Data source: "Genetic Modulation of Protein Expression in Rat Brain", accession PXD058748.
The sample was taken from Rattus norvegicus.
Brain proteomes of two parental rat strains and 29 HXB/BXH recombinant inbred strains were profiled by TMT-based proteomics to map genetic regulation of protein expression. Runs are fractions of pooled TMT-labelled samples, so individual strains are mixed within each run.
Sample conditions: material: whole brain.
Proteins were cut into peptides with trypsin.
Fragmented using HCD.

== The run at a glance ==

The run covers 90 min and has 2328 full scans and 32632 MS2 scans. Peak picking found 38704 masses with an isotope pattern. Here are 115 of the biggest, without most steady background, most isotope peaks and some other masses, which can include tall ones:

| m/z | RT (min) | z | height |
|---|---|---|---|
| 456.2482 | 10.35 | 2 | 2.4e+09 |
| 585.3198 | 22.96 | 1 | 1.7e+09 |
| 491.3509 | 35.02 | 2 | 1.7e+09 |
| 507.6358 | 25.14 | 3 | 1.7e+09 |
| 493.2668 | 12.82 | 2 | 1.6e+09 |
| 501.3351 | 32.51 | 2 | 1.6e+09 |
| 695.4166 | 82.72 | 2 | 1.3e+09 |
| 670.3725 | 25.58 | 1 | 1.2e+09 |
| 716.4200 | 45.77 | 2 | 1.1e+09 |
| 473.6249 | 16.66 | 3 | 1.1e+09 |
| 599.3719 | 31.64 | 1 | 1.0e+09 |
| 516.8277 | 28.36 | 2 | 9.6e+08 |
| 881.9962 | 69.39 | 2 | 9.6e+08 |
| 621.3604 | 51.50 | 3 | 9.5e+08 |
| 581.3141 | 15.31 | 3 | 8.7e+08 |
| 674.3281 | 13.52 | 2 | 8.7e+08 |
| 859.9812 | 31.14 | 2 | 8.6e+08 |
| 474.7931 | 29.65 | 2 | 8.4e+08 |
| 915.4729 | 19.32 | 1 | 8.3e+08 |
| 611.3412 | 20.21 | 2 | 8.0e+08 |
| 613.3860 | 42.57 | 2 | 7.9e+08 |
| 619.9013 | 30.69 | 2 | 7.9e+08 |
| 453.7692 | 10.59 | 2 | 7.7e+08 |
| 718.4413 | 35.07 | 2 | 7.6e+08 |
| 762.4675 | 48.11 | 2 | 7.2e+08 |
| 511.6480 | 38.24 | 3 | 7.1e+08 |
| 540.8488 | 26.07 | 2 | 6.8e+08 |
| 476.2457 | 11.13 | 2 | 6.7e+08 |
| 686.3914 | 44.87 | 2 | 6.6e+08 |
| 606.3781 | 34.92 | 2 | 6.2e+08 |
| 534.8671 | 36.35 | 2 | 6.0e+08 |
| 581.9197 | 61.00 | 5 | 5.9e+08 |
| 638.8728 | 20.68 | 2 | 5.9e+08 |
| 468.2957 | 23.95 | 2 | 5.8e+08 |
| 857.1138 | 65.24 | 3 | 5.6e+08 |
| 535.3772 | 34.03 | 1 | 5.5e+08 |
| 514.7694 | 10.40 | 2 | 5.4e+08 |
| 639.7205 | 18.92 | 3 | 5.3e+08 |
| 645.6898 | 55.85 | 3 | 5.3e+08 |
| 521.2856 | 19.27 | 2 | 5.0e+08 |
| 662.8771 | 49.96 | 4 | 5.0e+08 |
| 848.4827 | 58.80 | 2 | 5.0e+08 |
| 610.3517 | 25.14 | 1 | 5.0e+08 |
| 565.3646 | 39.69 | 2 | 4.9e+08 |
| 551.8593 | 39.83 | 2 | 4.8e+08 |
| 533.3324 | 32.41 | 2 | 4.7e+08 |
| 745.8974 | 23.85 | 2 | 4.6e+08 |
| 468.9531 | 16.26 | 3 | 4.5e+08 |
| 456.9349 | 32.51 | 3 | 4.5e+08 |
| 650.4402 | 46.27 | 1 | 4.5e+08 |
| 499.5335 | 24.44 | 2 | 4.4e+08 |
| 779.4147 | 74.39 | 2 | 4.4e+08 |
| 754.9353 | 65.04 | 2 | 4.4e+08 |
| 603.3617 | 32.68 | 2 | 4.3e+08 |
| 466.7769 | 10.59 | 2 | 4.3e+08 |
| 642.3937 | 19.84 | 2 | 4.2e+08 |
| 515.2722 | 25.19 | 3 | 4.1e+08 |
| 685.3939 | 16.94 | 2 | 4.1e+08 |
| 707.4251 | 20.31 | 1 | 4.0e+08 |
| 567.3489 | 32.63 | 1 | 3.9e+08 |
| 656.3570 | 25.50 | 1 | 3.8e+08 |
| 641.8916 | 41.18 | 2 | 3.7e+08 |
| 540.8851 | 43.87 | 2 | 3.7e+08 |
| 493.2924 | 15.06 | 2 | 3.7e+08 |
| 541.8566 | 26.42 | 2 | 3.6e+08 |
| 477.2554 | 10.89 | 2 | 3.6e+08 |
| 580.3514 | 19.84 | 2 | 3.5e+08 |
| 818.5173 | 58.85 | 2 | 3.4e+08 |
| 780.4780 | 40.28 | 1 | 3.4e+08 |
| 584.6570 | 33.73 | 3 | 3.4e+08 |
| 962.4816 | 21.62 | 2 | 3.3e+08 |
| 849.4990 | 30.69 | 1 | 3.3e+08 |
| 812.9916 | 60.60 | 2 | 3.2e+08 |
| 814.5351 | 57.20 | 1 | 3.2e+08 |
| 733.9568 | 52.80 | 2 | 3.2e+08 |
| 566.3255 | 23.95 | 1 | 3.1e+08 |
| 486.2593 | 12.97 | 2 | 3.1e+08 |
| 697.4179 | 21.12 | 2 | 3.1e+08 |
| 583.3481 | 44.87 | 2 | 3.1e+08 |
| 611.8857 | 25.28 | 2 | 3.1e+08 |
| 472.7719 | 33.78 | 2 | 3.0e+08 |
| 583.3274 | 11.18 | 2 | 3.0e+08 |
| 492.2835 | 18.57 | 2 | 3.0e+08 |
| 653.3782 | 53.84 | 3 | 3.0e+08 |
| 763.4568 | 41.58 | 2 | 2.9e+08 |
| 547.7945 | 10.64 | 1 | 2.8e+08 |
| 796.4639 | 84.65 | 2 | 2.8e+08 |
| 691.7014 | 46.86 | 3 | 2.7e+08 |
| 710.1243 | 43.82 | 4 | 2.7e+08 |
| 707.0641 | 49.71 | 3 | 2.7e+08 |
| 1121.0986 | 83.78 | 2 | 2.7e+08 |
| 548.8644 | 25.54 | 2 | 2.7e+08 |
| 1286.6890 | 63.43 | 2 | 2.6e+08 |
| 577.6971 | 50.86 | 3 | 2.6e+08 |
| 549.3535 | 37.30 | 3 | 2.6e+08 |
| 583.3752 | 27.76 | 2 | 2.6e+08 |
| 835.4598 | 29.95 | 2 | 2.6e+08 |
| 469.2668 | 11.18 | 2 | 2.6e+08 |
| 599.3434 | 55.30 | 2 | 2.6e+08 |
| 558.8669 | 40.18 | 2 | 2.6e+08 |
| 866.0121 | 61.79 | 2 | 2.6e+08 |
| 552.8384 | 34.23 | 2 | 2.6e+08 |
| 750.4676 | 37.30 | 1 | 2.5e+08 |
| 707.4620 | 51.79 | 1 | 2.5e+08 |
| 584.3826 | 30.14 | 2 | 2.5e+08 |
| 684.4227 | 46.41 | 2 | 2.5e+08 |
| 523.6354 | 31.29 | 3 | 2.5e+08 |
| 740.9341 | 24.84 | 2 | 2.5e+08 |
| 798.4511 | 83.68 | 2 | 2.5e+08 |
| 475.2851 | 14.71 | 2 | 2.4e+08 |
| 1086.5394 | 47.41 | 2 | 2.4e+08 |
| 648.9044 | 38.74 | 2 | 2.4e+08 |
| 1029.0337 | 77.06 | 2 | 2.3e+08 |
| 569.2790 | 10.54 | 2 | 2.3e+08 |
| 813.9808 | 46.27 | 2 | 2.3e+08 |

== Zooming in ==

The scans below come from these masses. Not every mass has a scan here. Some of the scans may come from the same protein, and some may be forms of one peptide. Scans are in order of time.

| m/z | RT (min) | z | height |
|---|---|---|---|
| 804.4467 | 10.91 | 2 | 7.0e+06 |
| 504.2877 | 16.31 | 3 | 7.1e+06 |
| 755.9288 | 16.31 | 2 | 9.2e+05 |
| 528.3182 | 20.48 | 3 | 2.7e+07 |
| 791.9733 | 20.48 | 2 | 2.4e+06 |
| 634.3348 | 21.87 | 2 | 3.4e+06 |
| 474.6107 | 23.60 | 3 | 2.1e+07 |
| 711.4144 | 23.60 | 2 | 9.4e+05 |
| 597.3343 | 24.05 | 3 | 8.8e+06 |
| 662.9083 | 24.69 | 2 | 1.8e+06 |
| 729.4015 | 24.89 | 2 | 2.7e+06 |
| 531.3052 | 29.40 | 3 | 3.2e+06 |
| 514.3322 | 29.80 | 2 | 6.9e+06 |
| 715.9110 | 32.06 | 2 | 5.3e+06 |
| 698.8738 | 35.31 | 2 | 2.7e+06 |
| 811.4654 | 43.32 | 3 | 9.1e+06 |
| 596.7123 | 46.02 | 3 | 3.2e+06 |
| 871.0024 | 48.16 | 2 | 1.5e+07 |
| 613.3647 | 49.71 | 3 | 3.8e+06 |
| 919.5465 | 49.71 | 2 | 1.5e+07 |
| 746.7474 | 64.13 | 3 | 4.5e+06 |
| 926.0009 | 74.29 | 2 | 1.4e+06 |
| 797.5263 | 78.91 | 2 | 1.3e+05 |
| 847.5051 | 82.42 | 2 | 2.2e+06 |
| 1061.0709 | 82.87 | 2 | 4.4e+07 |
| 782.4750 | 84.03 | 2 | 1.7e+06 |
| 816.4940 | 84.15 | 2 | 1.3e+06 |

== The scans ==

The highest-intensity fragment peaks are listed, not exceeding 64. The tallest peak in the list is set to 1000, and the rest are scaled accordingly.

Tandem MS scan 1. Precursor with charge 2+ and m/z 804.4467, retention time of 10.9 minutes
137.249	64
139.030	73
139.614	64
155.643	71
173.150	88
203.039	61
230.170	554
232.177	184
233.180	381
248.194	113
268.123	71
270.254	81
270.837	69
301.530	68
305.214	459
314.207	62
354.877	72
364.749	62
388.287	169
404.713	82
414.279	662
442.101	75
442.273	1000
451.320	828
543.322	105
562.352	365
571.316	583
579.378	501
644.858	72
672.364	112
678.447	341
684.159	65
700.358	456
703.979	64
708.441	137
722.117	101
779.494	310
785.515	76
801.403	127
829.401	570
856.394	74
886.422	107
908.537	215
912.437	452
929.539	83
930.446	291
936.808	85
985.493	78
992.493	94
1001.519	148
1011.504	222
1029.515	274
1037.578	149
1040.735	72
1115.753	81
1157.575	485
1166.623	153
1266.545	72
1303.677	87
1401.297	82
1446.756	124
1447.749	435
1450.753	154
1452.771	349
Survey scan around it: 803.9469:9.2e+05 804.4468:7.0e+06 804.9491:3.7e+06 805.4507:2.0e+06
Annotation: 451.320 = y1; 579.378 = y2; 678.447 = y3; 779.494 = y4; 908.537 = y5; 1037.578 = y6; 1166.623 = y7; 442.273 = b1; 571.316 = b2; 700.358 = b3; 829.401 = b4; 930.446 = b5; 1029.515 = b6; 1157.575 = b7; 562.352 = y2-NH3; 912.437 = b5-H2O; 1011.504 = b6-H2O; 414.279 = a1; 543.322 = a2; 672.364 = a3; 801.403 = a4; 1001.519 = a6; 305.214 = intact tag
Likeliest peptide: (+304.21)-HEEETVQK(+304.21)
Estimated confidence: 0.99
Protein: Rab3 GTPase-activating protein non-catalytic subunit (Rab3gap2, Q5U1Z0)

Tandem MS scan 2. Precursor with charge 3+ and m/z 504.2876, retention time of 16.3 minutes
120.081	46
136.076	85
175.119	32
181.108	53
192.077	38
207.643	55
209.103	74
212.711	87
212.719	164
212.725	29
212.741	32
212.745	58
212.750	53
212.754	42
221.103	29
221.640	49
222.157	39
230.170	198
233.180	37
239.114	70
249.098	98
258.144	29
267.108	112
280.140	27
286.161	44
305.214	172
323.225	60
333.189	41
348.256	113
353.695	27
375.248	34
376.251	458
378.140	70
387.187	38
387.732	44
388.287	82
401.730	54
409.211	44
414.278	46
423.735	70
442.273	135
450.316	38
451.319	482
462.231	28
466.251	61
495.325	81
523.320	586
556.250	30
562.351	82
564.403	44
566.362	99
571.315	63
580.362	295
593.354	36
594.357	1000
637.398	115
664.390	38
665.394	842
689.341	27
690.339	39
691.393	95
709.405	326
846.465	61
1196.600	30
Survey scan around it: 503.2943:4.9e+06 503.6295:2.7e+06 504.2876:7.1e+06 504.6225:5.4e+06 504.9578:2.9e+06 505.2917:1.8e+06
Annotation: 451.319 = y1; 580.362 = y2; 709.405 = y3; 846.465 = y4; 423.735 = y4²⁺; 376.251 = b1; 523.320 = b2; 594.357 = b3; 665.394 = b4; 401.730 = b5²⁺; 466.251 = b6²⁺; 562.351 = y2-H2O; 691.393 = y3-H2O; 348.256 = a1; 495.325 = a2; 566.362 = a3; 637.398 = a4; 181.108 = int AH-CO; 209.103 = int AH; 239.114 = int HE-CO; 249.098 = int HE-H2O; 267.108 = int HE; 280.140 = int AAH; 120.081 = F immonium; 305.214 = intact tag
Likeliest peptide: (+304.21)-AFAAHEEK(+304.21)
Estimated confidence: 0.99
Protein: Nuclear receptor binding protein 2 (Nrbp2, D3ZA69)

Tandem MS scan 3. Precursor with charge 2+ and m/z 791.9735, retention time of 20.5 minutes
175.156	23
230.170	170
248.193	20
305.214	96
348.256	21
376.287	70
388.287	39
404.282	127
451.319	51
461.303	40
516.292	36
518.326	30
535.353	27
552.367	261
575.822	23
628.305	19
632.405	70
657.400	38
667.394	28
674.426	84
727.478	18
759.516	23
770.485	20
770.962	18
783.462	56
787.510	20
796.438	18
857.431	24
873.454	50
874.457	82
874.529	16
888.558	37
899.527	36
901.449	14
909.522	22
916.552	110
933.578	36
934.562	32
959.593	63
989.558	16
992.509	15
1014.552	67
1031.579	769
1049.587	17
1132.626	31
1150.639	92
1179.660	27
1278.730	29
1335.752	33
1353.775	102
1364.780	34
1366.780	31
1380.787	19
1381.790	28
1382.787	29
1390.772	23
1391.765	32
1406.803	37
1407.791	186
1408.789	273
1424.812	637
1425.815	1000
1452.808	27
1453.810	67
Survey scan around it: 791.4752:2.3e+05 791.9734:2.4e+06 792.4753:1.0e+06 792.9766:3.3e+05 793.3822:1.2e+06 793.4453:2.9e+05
Annotation: 451.319 = y1; 552.367 = y2; 667.394 = y3; 796.438 = y4; 909.522 = y5; 1179.660 = y8; 404.282 = b1; 461.303 = b2; 518.326 = b3; 674.426 = b4; 787.510 = b5; 916.552 = b6; 1031.579 = b7; 516.292 = b7²⁺; 1132.626 = b8; 657.400 = b4-NH3; 770.485 = b5-NH3; 899.527 = b6-NH3; 1014.552 = b7-NH3; 376.287 = a1; 759.516 = a5; 888.558 = a6; 783.462 = precursor-NH3²⁺; 305.214 = intact tag
Likeliest peptide: (+304.21)-VGGRLEDTK(+304.21)
Estimated confidence: 0.99
Protein: T-complex protein 1 subunit epsilon (Cct5, Q68FQ0)

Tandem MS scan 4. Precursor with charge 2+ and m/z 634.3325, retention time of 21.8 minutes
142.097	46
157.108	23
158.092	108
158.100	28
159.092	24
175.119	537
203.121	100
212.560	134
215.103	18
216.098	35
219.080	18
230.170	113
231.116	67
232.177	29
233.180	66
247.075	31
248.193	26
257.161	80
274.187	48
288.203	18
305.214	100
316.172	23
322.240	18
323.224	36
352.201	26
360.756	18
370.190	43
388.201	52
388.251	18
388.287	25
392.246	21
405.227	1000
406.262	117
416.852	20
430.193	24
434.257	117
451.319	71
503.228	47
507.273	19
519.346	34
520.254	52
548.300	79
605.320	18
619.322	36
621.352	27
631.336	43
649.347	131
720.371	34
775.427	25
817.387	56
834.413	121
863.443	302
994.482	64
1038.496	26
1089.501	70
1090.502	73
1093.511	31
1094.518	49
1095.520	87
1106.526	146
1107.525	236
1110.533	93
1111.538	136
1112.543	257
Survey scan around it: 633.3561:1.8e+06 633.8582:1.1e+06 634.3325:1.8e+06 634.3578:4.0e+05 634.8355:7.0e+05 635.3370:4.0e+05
Annotation: 175.119 = y1; 274.187 = y2; 405.227 = y3; 520.254 = y4; 619.322 = y5; 720.371 = y6; 834.413 = y7; 434.257 = b1; 548.300 = b2; 649.347 = b3; 863.443 = b5; 994.482 = b6; 157.108 = y1-H2O; 158.092 = y1-NH3; 257.161 = y2-NH3; 388.201 = y3-NH3; 503.228 = y4-NH3; 817.387 = y7-NH3; 631.336 = b3-H2O; 406.262 = a1; 621.352 = a3; 203.121 = int MV-CO; 215.103 = int VD; 216.098 = int NT; 219.080 = int DM-CO; 231.116 = int MV; 247.075 = int DM; 430.193 = int NTVD; 305.214 = intact tag
Likeliest peptide: (+304.21)-ENTVDMVR
Estimated confidence: 0.99
Protein: Eukaryotic translation initiation factor 4 gamma, 3 (Eif4g3, A0A8I6A378)

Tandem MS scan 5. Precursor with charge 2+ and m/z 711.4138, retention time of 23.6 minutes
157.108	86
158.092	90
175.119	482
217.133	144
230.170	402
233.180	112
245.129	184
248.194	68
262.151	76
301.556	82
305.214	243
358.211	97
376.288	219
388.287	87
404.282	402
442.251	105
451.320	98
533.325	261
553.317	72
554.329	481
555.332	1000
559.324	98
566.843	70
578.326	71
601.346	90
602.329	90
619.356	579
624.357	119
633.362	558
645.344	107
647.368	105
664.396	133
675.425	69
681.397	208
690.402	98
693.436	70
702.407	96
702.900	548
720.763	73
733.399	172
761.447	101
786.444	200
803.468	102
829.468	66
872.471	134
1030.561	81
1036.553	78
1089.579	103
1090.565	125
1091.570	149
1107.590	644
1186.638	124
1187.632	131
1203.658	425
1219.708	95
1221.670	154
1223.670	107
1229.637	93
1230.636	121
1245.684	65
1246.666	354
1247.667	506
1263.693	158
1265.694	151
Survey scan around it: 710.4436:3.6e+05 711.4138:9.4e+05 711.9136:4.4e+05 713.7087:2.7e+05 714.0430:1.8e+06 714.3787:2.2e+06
Annotation: 175.119 = y1; 262.151 = y2; 619.356 = y5; 404.282 = b1; 533.325 = b2; 647.368 = b3; 803.468 = b4; 624.357 = b8²⁺; 157.108 = y1-H2O; 158.092 = y1-NH3; 358.211 = y3-NH3; 601.346 = y5-H2O; 602.329 = y5-NH3; 872.471 = y7-NH3; 786.444 = b4-NH3; 442.251 = b5-NH3²⁺; 1030.561 = b6-NH3; 376.288 = a1; 702.407 = precursor-H2O²⁺; 702.900 = precursor-NH3²⁺; 305.214 = intact tag
Likeliest peptide: (+304.21)-VENRPFLSR
Estimated confidence: 0.99
Protein: Neurotrimin (Ntm, Q62718)

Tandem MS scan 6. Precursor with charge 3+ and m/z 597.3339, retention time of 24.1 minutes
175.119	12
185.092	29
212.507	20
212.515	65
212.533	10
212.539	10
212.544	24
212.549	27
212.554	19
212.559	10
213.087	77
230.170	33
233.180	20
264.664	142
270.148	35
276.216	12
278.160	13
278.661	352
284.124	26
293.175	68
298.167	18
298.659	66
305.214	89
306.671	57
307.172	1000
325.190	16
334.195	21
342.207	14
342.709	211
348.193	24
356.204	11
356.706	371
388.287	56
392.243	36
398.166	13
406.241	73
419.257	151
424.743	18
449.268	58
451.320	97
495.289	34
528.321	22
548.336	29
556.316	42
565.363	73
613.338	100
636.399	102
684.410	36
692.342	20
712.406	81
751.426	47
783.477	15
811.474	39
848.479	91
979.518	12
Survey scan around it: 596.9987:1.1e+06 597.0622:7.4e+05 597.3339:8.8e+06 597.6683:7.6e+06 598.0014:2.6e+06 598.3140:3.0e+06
Annotation: 451.320 = y1; 565.363 = y2; 636.399 = y3; 751.426 = y4; 848.479 = y5; 424.743 = y5²⁺; 979.518 = y6; 419.257 = b1; 556.316 = b2; 278.661 = b2²⁺; 613.338 = b3; 307.172 = b3²⁺; 712.406 = b4; 356.706 = b4²⁺; 811.474 = b5; 406.241 = b5²⁺; 548.336 = y2-NH3; 270.148 = b2-NH3²⁺; 298.167 = b3-H2O²⁺; 298.659 = b3-NH3²⁺; 348.193 = b4-NH3²⁺; 528.321 = a2; 684.410 = a4; 783.477 = a5; 185.092 = int PD-CO; 213.087 = int PD; 284.124 = int PDA; 398.166 = int PDAN; 305.214 = intact tag
Likeliest peptide: (+304.21)-NHGVVMPDANK(+304.21)
Estimated confidence: 0.99
Protein: Methylmalonate-semialdehyde/malonate-semialdehyde dehydrogenase [acylating], mitochondrial (Aldh6a1, Q02253)

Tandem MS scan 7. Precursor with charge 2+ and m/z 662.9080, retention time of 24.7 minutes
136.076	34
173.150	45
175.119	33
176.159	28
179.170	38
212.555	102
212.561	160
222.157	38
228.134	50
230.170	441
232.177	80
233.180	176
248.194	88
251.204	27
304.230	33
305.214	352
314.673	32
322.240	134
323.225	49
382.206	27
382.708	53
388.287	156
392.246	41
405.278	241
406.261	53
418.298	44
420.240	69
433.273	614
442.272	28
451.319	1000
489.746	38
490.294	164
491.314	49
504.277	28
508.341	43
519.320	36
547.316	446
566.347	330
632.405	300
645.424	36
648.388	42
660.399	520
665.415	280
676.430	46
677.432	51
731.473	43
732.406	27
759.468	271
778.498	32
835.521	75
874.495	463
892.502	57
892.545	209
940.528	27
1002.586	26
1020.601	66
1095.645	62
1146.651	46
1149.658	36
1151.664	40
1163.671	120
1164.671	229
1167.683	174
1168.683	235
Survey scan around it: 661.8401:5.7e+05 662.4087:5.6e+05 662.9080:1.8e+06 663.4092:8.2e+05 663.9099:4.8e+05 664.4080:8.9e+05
Annotation: 451.319 = y1; 566.347 = y2; 665.415 = y3; 778.498 = y4; 835.521 = y5; 892.545 = y6; 433.273 = b1; 490.294 = b2; 547.316 = b3; 660.399 = b4; 759.468 = b5; 874.495 = b6; 648.388 = y3-NH3; 405.278 = a1; 519.320 = a3; 632.405 = a4; 731.473 = a5; 228.134 = int GGI; 305.214 = intact tag
Likeliest peptide: (+304.21)-QGGIVDK(+304.21)
Estimated confidence: 0.99
Protein: Membrane-associated guanylate kinase, WW and PDZ domain-containing protein 2 (Magi2, O88382)

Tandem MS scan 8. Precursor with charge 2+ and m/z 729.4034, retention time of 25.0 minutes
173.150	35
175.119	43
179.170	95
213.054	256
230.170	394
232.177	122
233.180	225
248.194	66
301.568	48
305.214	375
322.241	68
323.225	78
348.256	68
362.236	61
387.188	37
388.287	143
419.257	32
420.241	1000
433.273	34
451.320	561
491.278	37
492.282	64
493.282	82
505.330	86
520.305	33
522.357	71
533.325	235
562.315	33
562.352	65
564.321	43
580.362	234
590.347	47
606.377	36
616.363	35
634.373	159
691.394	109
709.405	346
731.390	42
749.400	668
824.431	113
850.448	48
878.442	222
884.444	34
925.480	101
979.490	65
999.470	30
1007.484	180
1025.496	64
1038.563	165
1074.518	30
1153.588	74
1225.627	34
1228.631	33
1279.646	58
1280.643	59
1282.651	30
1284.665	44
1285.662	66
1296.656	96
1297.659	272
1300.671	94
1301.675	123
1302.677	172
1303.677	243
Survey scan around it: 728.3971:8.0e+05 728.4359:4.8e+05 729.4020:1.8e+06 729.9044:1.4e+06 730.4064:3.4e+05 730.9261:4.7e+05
Annotation: 451.320 = y1; 580.362 = y2; 709.405 = y3; 824.431 = y4; 925.480 = y5; 1038.563 = y6; 420.241 = b1; 533.325 = b2; 634.373 = b3; 749.400 = b4; 878.442 = b5; 1007.484 = b6; 562.352 = y2-H2O; 691.394 = y3-H2O; 616.363 = b3-H2O; 731.390 = b4-H2O; 505.330 = a2; 606.377 = a3; 850.448 = a5; 979.490 = a6; 305.214 = intact tag
Likeliest peptide: (+304.21)-DLTDEEK(+304.21)
Estimated confidence: 0.99
Protein: SWI/SNF-related matrix-associated actin-dependent regulator of chromatin subfamily E member 1 (Smarce1, Q56A18)

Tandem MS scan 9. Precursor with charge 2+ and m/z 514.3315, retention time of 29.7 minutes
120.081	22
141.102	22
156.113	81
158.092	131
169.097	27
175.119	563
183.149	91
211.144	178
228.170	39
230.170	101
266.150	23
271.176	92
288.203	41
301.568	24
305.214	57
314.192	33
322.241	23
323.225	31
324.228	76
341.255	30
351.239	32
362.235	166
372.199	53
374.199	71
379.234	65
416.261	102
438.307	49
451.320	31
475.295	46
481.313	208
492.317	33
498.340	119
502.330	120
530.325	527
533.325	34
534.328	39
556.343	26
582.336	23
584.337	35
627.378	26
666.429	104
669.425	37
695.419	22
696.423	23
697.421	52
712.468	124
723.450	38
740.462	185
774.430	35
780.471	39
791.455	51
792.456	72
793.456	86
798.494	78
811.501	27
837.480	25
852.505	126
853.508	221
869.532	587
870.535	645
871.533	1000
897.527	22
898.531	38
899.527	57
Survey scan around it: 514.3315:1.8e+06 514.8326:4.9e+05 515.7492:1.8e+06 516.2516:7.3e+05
Annotation: 175.119 = y1; 288.203 = y2; 498.340 = y4; 666.429 = y6; 362.235 = b1; 530.325 = b3; 627.378 = b4; 740.462 = b5; 158.092 = y1-NH3; 271.176 = y2-NH3; 481.313 = y4-NH3; 502.330 = a3; 712.468 = a5; 266.150 = int PAP; 324.228 = int PLI; 379.234 = int PAPL; 492.317 = int PAPLI; 305.214 = intact tag
Likeliest peptide: (+304.21)-GPAPLIR
Estimated confidence: 0.95
Protein: Disks large-associated protein 1 (Dlgap1, P97836)

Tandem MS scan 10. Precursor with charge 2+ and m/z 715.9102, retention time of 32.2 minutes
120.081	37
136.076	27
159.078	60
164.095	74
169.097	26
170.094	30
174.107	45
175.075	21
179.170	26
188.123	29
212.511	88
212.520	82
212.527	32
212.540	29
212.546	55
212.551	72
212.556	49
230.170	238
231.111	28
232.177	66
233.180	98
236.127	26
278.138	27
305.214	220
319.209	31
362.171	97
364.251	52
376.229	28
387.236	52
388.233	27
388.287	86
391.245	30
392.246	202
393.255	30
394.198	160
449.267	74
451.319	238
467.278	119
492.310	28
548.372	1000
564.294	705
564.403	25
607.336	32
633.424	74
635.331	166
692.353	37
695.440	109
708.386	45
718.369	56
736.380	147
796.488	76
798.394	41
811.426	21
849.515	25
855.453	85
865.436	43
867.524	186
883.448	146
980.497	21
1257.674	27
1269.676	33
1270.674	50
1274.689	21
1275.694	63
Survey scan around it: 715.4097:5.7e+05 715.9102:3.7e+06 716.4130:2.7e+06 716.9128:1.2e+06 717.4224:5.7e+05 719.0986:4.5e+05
Annotation: 451.319 = y1; 548.372 = y2; 695.440 = y3; 796.488 = y4; 867.524 = y5; 392.246 = b1; 449.267 = b2; 564.294 = b3; 635.331 = b4; 736.380 = b5; 883.448 = b6; 980.497 = b7; 849.515 = y5-H2O; 718.369 = b5-H2O; 865.436 = b6-H2O; 364.251 = a1; 607.336 = a4; 708.386 = a5; 855.453 = a6; 120.081 = F immonium; 305.214 = intact tag
Likeliest peptide: (+304.21)-SGDATFPK(+304.21)
Estimated confidence: 0.99
Protein: Neurotrimin (Ntm, Q62718) (or a close relative)

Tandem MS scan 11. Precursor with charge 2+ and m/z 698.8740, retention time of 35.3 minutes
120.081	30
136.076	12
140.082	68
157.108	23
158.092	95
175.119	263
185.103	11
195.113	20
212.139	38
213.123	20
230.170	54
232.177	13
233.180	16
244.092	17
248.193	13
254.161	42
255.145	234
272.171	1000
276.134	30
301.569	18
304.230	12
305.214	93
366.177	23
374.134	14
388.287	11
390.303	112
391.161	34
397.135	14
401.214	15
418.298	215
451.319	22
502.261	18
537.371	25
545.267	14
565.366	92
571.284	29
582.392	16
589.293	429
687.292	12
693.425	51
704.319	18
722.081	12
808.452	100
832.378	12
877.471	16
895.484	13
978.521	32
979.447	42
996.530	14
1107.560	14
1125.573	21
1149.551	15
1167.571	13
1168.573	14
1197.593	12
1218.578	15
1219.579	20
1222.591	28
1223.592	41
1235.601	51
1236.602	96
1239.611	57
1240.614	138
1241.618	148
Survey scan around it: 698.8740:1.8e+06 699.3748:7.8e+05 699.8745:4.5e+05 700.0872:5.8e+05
Annotation: 175.119 = y1; 272.171 = y2; 401.214 = y3; 502.261 = y4; 589.293 = y5; 704.319 = y6; 832.378 = y7; 979.447 = y8; 418.298 = b1; 565.366 = b2; 693.425 = b3; 808.452 = b4; 895.484 = b5; 996.530 = b6; 1125.573 = b7; 157.108 = y1-H2O; 158.092 = y1-NH3; 254.161 = y2-H2O; 255.145 = y2-NH3; 571.284 = y5-H2O; 687.292 = y6-NH3; 877.471 = b5-H2O; 978.521 = b6-H2O; 1107.560 = b7-H2O; 390.303 = a1; 537.371 = a2; 244.092 = int QD; 276.134 = int FQ; 391.161 = int FQD; 120.081 = F immonium; 305.214 = intact tag
Likeliest peptide: (+304.21)-LFQDSTEPR
Estimated confidence: 0.99
Protein: Tankyrase 1 binding protein 1 (Tnks1bp1, D3ZF26)

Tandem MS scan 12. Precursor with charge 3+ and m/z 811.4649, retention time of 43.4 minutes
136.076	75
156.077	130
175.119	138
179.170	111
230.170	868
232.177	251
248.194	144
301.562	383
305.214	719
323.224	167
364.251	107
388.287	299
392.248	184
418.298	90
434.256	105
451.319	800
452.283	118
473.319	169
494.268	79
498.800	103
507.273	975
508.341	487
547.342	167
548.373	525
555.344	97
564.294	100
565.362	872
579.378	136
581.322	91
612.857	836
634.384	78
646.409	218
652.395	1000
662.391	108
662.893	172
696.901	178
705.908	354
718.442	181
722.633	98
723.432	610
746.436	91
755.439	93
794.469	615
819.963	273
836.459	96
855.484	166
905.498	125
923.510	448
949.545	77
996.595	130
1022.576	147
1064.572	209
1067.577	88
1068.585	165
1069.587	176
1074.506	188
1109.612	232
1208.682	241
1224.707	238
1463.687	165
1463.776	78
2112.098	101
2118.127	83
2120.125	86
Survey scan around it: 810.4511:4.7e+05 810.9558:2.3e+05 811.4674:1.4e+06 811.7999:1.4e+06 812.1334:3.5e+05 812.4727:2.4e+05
Annotation: 451.319 = y1; 508.341 = y2; 565.362 = y3; 652.395 = y4; 723.432 = y5; 794.469 = y6; 923.510 = y7; 1022.576 = y8; 1109.612 = y9; 1208.682 = y10; 392.248 = b1; 507.273 = b2; 564.294 = b3; 996.595 = b4; 498.800 = b4²⁺; 555.344 = b5²⁺; 1224.707 = b6; 612.857 = b6²⁺; 662.391 = b7²⁺; 705.908 = b8²⁺; 755.439 = b9²⁺; 819.963 = b10²⁺; 855.484 = b11²⁺; 634.384 = y4-H2O; 905.498 = y7-H2O; 696.901 = b8-H2O²⁺; 746.436 = b9-H2O²⁺; 364.251 = a1; 718.442 = int DGK(+304.21)I; 305.214 = intact tag; 662.893 = b7²⁺+i
Likeliest peptide: (+304.21)-SDGK(+304.21)IDVSVEAASGGK(+304.21)
Estimated confidence: 0.99
Protein: Dihydrolipoyl dehydrogenase, mitochondrial (Dld, Q6P6R2)

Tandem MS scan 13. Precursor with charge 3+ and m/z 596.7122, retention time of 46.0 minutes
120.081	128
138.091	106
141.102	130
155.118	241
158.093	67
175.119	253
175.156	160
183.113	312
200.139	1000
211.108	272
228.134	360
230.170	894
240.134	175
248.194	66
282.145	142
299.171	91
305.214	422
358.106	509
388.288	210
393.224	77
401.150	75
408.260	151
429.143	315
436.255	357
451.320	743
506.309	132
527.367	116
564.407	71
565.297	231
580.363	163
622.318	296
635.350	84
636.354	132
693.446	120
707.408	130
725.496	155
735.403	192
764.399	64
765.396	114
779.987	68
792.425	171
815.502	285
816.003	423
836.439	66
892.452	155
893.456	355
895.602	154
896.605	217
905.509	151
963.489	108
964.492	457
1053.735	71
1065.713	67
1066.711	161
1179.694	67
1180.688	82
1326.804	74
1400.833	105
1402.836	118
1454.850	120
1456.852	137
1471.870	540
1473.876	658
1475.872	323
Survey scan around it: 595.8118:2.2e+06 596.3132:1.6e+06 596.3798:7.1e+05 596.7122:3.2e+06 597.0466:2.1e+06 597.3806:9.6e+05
Annotation: 451.320 = y1; 1053.735 = y4; 527.367 = y4²⁺; 436.255 = b1; 565.297 = b2; 622.318 = b3; 735.403 = b4; 792.425 = b5; 905.509 = b6; 408.260 = a1; 707.408 = a4; 305.214 = intact tag
Likeliest peptide: (+304.21)-MEGIGLK(+304.21)K(+304.21)
Estimated confidence: 0.99
Protein: PRA1 family protein 3 (Arl6ip5, Q9ES40)

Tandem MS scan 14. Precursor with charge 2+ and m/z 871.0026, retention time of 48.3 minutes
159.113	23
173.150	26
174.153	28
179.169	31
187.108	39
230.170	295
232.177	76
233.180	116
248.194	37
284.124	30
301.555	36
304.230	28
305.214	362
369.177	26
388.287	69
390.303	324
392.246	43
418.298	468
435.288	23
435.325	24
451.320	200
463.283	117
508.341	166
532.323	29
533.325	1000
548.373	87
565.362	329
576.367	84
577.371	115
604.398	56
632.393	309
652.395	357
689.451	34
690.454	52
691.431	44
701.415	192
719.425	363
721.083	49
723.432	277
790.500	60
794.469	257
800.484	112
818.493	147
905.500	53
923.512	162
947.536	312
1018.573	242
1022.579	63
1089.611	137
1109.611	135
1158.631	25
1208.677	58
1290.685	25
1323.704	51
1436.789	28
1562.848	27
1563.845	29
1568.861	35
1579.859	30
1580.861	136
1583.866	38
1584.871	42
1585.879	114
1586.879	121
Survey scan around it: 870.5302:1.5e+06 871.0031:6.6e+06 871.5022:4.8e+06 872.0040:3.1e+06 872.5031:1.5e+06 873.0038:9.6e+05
Relative to scan 12, the neutral mass is about 691.38 Da lighter. Shared peaks include that scan's y3, y4, y5, y6, y7, y8, y9 and y10. Shifted by that mass: scan 12's b6 to 533.325 (b2 here).
Annotation: 451.320 = y1; 508.341 = y2; 565.362 = y3; 652.395 = y4; 723.432 = y5; 794.469 = y6; 923.512 = y7; 1022.579 = y8; 1109.611 = y9; 1208.677 = y10; 1323.704 = y11; 418.298 = b1; 533.325 = b2; 632.393 = b3; 719.425 = b4; 818.493 = b5; 947.536 = b6; 1018.573 = b7; 1089.611 = b8; 1290.685 = b11; 905.500 = y7-H2O; 701.415 = b4-H2O; 800.484 = b5-H2O; 1158.631 = b9-H2O; 390.303 = a1; 604.398 = a3; 691.431 = a4; 790.500 = a5; 159.113 = int VS-CO; 187.108 = int VS; 305.214 = intact tag
Likeliest peptide: (+304.21)-IDVSVEAASGGK(+304.21)
Estimated confidence: 0.99
Protein: Dihydrolipoyl dehydrogenase, mitochondrial (Dld, Q6P6R2)

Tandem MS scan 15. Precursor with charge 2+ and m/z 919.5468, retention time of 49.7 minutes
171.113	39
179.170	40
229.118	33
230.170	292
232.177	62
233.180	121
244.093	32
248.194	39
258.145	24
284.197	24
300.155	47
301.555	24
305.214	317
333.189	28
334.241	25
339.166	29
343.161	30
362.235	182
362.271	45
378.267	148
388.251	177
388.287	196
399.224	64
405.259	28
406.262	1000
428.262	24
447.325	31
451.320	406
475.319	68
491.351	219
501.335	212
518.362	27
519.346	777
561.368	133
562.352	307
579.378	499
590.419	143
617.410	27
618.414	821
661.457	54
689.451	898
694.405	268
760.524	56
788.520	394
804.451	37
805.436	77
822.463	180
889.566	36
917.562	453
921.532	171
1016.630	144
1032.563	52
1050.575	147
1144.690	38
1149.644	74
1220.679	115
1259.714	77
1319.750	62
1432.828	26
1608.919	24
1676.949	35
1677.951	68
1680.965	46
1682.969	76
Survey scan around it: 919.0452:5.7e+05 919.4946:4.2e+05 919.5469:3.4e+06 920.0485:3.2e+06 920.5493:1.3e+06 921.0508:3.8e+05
Annotation: 451.320 = y1; 579.378 = y2; 694.405 = y3; 822.463 = y4; 921.532 = y5; 1050.575 = y6; 1149.644 = y7; 1220.679 = y8; 1319.750 = y9; 1432.828 = y10; 406.262 = b1; 519.346 = b2; 618.414 = b3; 689.451 = b4; 788.520 = b5; 917.562 = b6; 1016.630 = b7; 1144.690 = b8; 1259.714 = b9; 561.368 = y2-H2O; 562.352 = y2-NH3; 804.451 = y4-H2O; 805.436 = y4-NH3; 1032.563 = y6-H2O; 501.335 = b2-H2O; 378.267 = a1; 491.351 = a2; 590.419 = a3; 661.457 = a4; 760.524 = a5; 889.566 = a6; 171.113 = int VA; 229.118 = int VE; 244.093 = int QD; 284.197 = int IVA; 300.155 = int AVE; 343.161 = int VQD; 399.224 = int VAVE; 305.214 = intact tag
Likeliest peptide: (+304.21)-TIVAVEVQDQK(+304.21)
Estimated confidence: 0.99
Protein: Kinesin-like protein KIF1A (Kif1a, F1M4A4)

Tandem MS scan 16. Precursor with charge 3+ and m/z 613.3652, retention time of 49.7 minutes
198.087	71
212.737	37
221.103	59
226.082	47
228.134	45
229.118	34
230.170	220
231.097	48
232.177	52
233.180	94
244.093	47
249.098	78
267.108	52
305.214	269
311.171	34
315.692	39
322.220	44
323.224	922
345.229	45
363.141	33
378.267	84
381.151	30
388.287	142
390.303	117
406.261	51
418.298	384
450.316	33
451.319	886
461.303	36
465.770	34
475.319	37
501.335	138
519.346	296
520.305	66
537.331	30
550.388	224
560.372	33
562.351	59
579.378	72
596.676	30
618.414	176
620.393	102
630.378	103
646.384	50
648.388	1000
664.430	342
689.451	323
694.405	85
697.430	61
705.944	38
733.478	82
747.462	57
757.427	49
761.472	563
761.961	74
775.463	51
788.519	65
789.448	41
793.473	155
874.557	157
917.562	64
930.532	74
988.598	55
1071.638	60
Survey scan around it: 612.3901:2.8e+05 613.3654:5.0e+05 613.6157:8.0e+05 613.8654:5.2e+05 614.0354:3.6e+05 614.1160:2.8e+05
Same neutral mass as scan 15, at another charge and at about the same time. Shared peaks include scan 15's b2, b3, b4, b5, b6, y1, y2 and y3.
Annotation: 451.319 = y1; 579.378 = y2; 694.405 = y3; 406.261 = b1; 519.346 = b2; 618.414 = b3; 689.451 = b4; 788.519 = b5; 917.562 = b6; 562.351 = y2-NH3; 501.335 = b2-H2O; 378.267 = a1; 305.214 = intact tag
Likeliest peptide: (+304.21)-TIVAVEVQDQK(+304.21)
Estimated confidence: 0.90
Could also be: (+304.21)-TIVAVEQVDQK(+304.21) (0.10)
Protein: Kinesin-like protein KIF1A (Kif1a, F1M4A4)

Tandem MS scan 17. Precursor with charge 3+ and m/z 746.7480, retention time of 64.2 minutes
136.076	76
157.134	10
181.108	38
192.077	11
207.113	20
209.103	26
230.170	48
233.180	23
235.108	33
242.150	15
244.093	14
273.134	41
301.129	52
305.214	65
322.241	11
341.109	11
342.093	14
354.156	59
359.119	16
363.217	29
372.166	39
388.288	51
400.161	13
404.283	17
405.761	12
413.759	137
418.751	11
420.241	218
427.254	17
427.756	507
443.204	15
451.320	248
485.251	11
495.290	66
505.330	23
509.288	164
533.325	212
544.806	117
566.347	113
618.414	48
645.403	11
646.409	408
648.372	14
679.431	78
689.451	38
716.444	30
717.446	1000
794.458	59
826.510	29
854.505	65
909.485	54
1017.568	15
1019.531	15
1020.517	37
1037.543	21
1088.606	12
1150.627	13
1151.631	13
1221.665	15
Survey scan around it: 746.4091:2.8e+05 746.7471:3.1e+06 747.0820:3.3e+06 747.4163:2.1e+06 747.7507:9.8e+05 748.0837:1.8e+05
Annotation: 451.320 = y1; 566.347 = y2; 679.431 = y3; 794.458 = y4; 909.485 = y5; 1037.543 = y6; 1150.627 = y7; 1221.665 = y8; 420.241 = b1; 533.325 = b2; 646.409 = b3; 717.446 = b4; 854.505 = b5; 427.756 = b5²⁺; 1017.568 = b6; 509.288 = b6²⁺; 1088.606 = b7; 544.806 = b7²⁺; 1019.531 = y6-H2O; 1020.517 = y6-NH3; 418.751 = b5-H2O²⁺; 505.330 = a2; 618.414 = a3; 689.451 = a4; 826.510 = a5; 181.108 = int AH-CO; 207.113 = int YA-CO; 209.103 = int AH; 235.108 = int YA; 242.150 = int IQ; 244.093 = int QD; 273.134 = int HY-CO; 301.129 = int HY; 359.119 = int QDD; 372.166 = int AHY; 443.204 = int AHYA; 485.251 = int LAHY; 136.076 = Y immonium; 305.214 = intact tag; 1151.631 = y7+i
Likeliest peptide: (+304.21)-DLLAHYAIQDDLDK(+304.21)
Estimated confidence: 0.99
Protein: Acyl-coenzyme A thioesterase 11 (Acot11, F1LX28)

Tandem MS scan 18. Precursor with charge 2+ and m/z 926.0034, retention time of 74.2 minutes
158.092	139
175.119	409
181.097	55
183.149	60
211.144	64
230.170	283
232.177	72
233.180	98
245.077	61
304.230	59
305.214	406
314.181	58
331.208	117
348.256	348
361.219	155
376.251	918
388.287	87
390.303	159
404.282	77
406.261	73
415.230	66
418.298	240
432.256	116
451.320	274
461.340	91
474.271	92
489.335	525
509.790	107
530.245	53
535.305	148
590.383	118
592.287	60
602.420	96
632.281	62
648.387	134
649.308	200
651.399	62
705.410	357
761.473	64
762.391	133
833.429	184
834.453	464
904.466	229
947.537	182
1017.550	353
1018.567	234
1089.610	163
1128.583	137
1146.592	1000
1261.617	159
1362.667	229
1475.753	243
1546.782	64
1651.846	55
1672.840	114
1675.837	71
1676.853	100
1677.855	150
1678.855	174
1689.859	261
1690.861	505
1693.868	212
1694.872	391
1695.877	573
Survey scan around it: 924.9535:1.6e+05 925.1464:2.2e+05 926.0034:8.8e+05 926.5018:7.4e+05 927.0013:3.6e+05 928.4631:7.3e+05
Annotation: 175.119 = y1; 331.208 = y3; 432.256 = y4; 592.287 = y5; 649.308 = y6; 762.391 = y7; 833.429 = y8; 904.466 = y9; 1017.550 = y10; 1146.592 = y11; 1261.617 = y12; 1362.667 = y13; 1475.753 = y14; 376.251 = b1; 489.335 = b2; 590.383 = b3; 705.410 = b4; 834.453 = b5; 947.537 = b6; 1018.567 = b7; 1089.610 = b8; 158.092 = y1-NH3; 314.181 = y3-NH3; 415.230 = y4-NH3; 632.281 = y6-NH3; 1128.583 = y11-H2O; 348.256 = a1; 461.340 = a2; 245.077 = int DE; 305.214 = intact tag
Likeliest peptide: (+304.21)-ALTDELAALGC(+57.02)TGVR
Estimated confidence: 0.99
Protein: Estradiol 17-beta-dehydrogenase 11 (Hsd17b11, Q6AYS8)

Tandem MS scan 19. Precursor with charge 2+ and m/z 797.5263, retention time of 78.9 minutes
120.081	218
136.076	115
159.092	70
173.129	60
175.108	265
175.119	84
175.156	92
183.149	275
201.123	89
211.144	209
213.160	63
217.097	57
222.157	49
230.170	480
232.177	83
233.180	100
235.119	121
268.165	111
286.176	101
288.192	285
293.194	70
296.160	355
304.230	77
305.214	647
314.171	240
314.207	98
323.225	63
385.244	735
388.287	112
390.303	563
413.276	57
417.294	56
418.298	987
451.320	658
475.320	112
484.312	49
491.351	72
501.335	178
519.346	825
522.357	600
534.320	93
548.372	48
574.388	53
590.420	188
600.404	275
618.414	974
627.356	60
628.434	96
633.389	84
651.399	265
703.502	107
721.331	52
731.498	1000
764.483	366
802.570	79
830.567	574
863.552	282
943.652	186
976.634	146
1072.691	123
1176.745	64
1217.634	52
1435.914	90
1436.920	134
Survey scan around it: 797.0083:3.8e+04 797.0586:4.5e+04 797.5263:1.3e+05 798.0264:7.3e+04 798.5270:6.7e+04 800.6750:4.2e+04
Annotation: 451.320 = y1; 522.357 = y2; 651.399 = y3; 764.483 = y4; 863.552 = y5; 976.634 = y6; 1176.745 = y8; 418.298 = b1; 519.346 = b2; 618.414 = b3; 731.498 = b4; 830.567 = b5; 943.652 = b6; 1072.691 = b7; 633.389 = y3-H2O; 501.335 = b2-H2O; 600.404 = b3-H2O; 390.303 = a1; 491.351 = a2; 590.420 = a3; 703.502 = a4; 802.570 = a5; 173.129 = int TV-CO; 201.123 = int TV; 213.160 = int VI; 296.160 = int LEA-H2O; 314.171 = int LEA; 314.207 = int TVI; 413.276 = int TVIV; 305.214 = intact tag
Likeliest peptide: (+304.21)-LTVIVLEAK(+304.21)
Estimated confidence: 0.99
Protein: Synaptotagmin-5 (Syt5, P47861)

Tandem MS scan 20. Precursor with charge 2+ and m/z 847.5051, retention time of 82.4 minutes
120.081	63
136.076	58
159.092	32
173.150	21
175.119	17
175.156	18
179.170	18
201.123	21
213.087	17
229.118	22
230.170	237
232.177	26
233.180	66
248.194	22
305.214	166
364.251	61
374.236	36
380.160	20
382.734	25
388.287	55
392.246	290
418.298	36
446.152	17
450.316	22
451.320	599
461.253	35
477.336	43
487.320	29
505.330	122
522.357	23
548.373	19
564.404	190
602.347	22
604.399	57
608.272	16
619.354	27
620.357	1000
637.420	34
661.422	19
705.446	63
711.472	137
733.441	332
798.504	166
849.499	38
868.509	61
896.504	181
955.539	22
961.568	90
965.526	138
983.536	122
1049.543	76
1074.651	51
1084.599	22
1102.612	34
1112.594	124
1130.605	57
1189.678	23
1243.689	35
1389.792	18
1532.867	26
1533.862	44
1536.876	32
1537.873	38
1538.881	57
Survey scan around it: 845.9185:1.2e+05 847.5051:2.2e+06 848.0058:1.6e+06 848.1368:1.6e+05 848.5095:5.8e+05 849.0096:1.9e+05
Annotation: 451.320 = y1; 564.404 = y2; 711.472 = y3; 798.504 = y4; 961.568 = y5; 1074.651 = y6; 1189.678 = y7; 392.246 = b1; 505.330 = b2; 620.357 = b3; 733.441 = b4; 896.504 = b5; 983.536 = b6; 1130.605 = b7; 1243.689 = b8; 487.320 = b2-H2O; 602.347 = b3-H2O; 965.526 = b6-H2O; 1112.594 = b7-H2O; 364.251 = a1; 477.336 = a2; 705.446 = a4; 868.509 = a5; 955.539 = a6; 1102.612 = a7; 201.123 = int LD-CO; 229.118 = int LD; 120.081 = F immonium; 136.076 = Y immonium; 305.214 = intact tag
Likeliest peptide: (+304.21)-SLDIYSFIK(+304.21)
Estimated confidence: 0.99
Protein: Translation initiation factor eIF2B subunit gamma (Eif2b3, P70541)

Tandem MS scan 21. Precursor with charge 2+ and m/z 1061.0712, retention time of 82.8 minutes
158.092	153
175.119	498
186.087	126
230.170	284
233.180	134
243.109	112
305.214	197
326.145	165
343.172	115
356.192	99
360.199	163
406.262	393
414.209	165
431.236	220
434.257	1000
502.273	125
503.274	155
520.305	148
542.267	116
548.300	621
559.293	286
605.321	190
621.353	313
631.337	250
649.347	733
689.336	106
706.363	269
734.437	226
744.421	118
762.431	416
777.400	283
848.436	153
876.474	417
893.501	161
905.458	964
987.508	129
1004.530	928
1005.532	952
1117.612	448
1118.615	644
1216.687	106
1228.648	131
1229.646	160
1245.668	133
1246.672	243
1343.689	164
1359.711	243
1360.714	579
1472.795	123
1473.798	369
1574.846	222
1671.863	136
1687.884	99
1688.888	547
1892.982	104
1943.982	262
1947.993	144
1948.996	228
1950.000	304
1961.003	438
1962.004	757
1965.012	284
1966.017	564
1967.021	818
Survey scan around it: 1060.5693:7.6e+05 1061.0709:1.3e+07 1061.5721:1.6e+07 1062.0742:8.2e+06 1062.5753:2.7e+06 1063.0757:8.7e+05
Annotation: 175.119 = y1; 360.199 = y3; 431.236 = y4; 502.273 = y5; 559.293 = y6; 706.363 = y7; 777.400 = y8; 848.436 = y9; 905.458 = y10; 1245.668 = y13; 1359.711 = y14; 1472.795 = y15; 1687.884 = y17; 434.257 = b1; 548.300 = b2; 649.347 = b3; 762.431 = b4; 876.474 = b5; 1004.530 = b6; 1117.612 = b7; 1216.687 = b8; 158.092 = y1-NH3; 343.172 = y3-NH3; 414.209 = y4-NH3; 542.267 = y6-NH3; 689.336 = y7-NH3; 1228.648 = y13-NH3; 631.337 = b3-H2O; 744.421 = b4-H2O; 987.508 = b6-NH3; 406.262 = a1; 520.305 = a2; 621.353 = a3; 734.437 = a4; 186.087 = int GQ; 243.109 = int NQ; 356.192 = int LNQ; 305.214 = intact tag; 1005.532 = b6+i; 1229.646 = y13-NH3+i
Likeliest peptide: (+304.21)-ENTLNQLVGAAFGAAGQR
Estimated confidence: 0.99
Protein: Methylmalonate-semialdehyde/malonate-semialdehyde dehydrogenase [acylating], mitochondrial (Aldh6a1, Q02253)

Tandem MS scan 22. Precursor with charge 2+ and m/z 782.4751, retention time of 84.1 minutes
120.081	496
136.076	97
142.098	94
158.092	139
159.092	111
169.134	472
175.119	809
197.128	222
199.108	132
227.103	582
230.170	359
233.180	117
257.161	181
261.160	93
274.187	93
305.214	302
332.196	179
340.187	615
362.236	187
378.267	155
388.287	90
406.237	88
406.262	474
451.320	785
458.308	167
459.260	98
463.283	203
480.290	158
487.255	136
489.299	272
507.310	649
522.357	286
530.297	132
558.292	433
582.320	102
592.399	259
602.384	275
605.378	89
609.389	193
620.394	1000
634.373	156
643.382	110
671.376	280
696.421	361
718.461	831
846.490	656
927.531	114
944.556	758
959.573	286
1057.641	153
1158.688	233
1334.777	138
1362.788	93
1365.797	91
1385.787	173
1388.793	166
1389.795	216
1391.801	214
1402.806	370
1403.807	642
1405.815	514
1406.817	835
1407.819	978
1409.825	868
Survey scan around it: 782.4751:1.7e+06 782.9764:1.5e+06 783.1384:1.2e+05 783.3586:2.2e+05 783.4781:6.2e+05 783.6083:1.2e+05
Annotation: 175.119 = y1; 274.187 = y2; 458.308 = y4; 605.378 = y5; 718.461 = y6; 944.556 = y8; 1057.641 = y9; 1158.688 = y10; 406.262 = b1; 507.310 = b2; 620.394 = b3; 846.490 = b5; 959.573 = b6; 158.092 = y1-NH3; 257.161 = y2-NH3; 927.531 = y8-NH3; 489.299 = b2-H2O; 602.384 = b3-H2O; 378.267 = a1; 592.399 = a3; 332.196 = int LFA; 340.187 = int IPE; 487.255 = int PELF; 558.292 = int PELFA; 671.376 = int PELFAI; 120.081 = F immonium; 305.214 = intact tag
Likeliest peptide: (+304.21)-TTIPELFAIVR
Estimated confidence: 0.99
Protein: Similar to CLIP-170-related protein (Predicted) (Clip3, A6J9W1)

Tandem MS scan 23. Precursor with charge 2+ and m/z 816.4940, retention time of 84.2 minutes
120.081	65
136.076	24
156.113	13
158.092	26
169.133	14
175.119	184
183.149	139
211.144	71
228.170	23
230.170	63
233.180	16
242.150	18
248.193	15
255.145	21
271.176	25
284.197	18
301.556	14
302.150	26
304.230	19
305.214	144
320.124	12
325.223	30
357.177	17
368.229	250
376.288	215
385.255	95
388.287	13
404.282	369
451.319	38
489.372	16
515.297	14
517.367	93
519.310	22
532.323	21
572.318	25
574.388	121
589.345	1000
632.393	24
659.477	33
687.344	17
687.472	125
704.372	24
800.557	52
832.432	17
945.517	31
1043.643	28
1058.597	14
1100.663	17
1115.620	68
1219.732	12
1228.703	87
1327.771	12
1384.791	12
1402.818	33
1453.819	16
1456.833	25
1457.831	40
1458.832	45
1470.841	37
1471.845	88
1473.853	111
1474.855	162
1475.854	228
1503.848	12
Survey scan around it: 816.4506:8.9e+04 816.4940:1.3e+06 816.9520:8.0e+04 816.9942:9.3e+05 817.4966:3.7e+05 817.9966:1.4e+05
Annotation: 175.119 = y1; 385.255 = y3; 532.323 = y4; 589.345 = y5; 704.372 = y6; 832.432 = y7; 945.517 = y8; 1058.597 = y9; 1115.620 = y10; 1228.703 = y11; 404.282 = b1; 517.367 = b2; 574.388 = b3; 687.472 = b4; 800.557 = b5; 1043.643 = b7; 1100.663 = b8; 158.092 = y1-NH3; 271.176 = y2-NH3; 368.229 = y3-NH3; 515.297 = y4-NH3; 572.318 = y5-NH3; 687.344 = y6-NH3; 376.288 = a1; 489.372 = a2; 659.477 = a4; 183.149 = int PI-CO; 211.144 = int PI; 242.150 = int LQ; 284.197 = int IGI; 302.150 = int GFP; 320.124 = int DGF; 357.177 = int LQD; 120.081 = F immonium; 305.214 = intact tag
Likeliest peptide: (+304.21)-VIGILQDGFPIR
Estimated confidence: 0.99
Protein: Similar to 3110080A02Rik protein (Predicted) (Ttpal, A6JX39)

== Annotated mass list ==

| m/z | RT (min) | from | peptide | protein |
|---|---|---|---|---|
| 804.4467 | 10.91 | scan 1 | (+304.21)-HEEETVQK(+304.21) | Rab3gap2 |
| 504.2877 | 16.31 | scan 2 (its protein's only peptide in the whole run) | (+304.21)-AFAAHEEK(+304.21) | Nrbp2 (rests on one peptide) |
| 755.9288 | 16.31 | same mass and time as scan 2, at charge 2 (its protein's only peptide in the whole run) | (+304.21)-AFAAHEEK(+304.21) | Nrbp2 (rests on one peptide) |
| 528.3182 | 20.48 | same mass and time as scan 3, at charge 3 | (+304.21)-VGGRLEDTK(+304.21) | Cct5 |
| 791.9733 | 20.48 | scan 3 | (+304.21)-VGGRLEDTK(+304.21) | Cct5 |
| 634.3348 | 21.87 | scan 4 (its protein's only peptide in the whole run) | (+304.21)-ENTVDMVR | Eif4g3 (rests on one peptide) |
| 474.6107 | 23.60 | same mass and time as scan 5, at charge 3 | (+304.21)-VENRPFLSR | Ntm |
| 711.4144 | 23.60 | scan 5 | (+304.21)-VENRPFLSR | Ntm |
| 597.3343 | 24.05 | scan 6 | (+304.21)-NHGVVMPDANK(+304.21) | Aldh6a1 |
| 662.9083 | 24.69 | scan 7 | (+304.21)-QGGIVDK(+304.21) | Magi2 |
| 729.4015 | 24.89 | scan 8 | (+304.21)-DLTDEEK(+304.21) | Smarce1 |
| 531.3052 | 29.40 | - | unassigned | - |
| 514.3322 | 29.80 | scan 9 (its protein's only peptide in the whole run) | (+304.21)-GPAPLIR | Dlgap1 (rests on one peptide) |
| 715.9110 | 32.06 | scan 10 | (+304.21)-SGDATFPK(+304.21) | Ntm (or a close relative) |
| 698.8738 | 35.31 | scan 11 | (+304.21)-LFQDSTEPR | Tnks1bp1 |
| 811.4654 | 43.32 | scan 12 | (+304.21)-SDGK(+304.21)IDVSVEAASGGK(+304.21) | Dld |
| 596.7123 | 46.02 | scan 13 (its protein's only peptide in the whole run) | (+304.21)-MEGIGLK(+304.21)K(+304.21) | Arl6ip5 (rests on one peptide) |
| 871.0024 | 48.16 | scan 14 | (+304.21)-IDVSVEAASGGK(+304.21) | Dld |
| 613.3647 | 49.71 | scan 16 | (+304.21)-TIVAVEVQDQK(+304.21) | Kif1a |
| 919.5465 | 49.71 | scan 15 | (+304.21)-TIVAVEVQDQK(+304.21) | Kif1a |
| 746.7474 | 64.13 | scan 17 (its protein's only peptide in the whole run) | (+304.21)-DLLAHYAIQDDLDK(+304.21) | Acot11 (rests on one peptide) |
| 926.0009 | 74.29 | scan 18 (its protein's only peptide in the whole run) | (+304.21)-ALTDELAALGC(+57.02)TGVR | Hsd17b11 (rests on one peptide) |
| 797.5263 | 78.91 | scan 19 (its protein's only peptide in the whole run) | (+304.21)-LTVIVLEAK(+304.21) | Syt5 (rests on one peptide) |
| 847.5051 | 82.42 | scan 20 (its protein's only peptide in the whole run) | (+304.21)-SLDIYSFIK(+304.21) | Eif2b3 (rests on one peptide) |
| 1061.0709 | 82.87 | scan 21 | (+304.21)-ENTLNQLVGAAFGAAGQR | Aldh6a1 |
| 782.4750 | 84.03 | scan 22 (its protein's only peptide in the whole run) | (+304.21)-TTIPELFAIVR | Clip3 (rests on one peptide) |
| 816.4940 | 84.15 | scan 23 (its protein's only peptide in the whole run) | (+304.21)-VIGILQDGFPIR | Ttpal (rests on one peptide) |

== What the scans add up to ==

- Scans 5 and 10: 2 peptides of Neurotrimin (Ntm, Q62718). These scans cover residues 33-40 and 271-279 of its 344 residues. 1 of the peptides could also come from a close relative.
- Scans 6 and 21: 2 peptides of Methylmalonate-semialdehyde/malonate-semialdehyde dehydrogenase [acylating], mitochondrial (Aldh6a1, Q02253). These scans cover residues 288-316 of its 535 residues.
- Scans 12 and 14: 2 peptides of Dihydrolipoyl dehydrogenase, mitochondrial (Dld, Q6P6R2). These scans cover residues 285-300 of its 509 residues.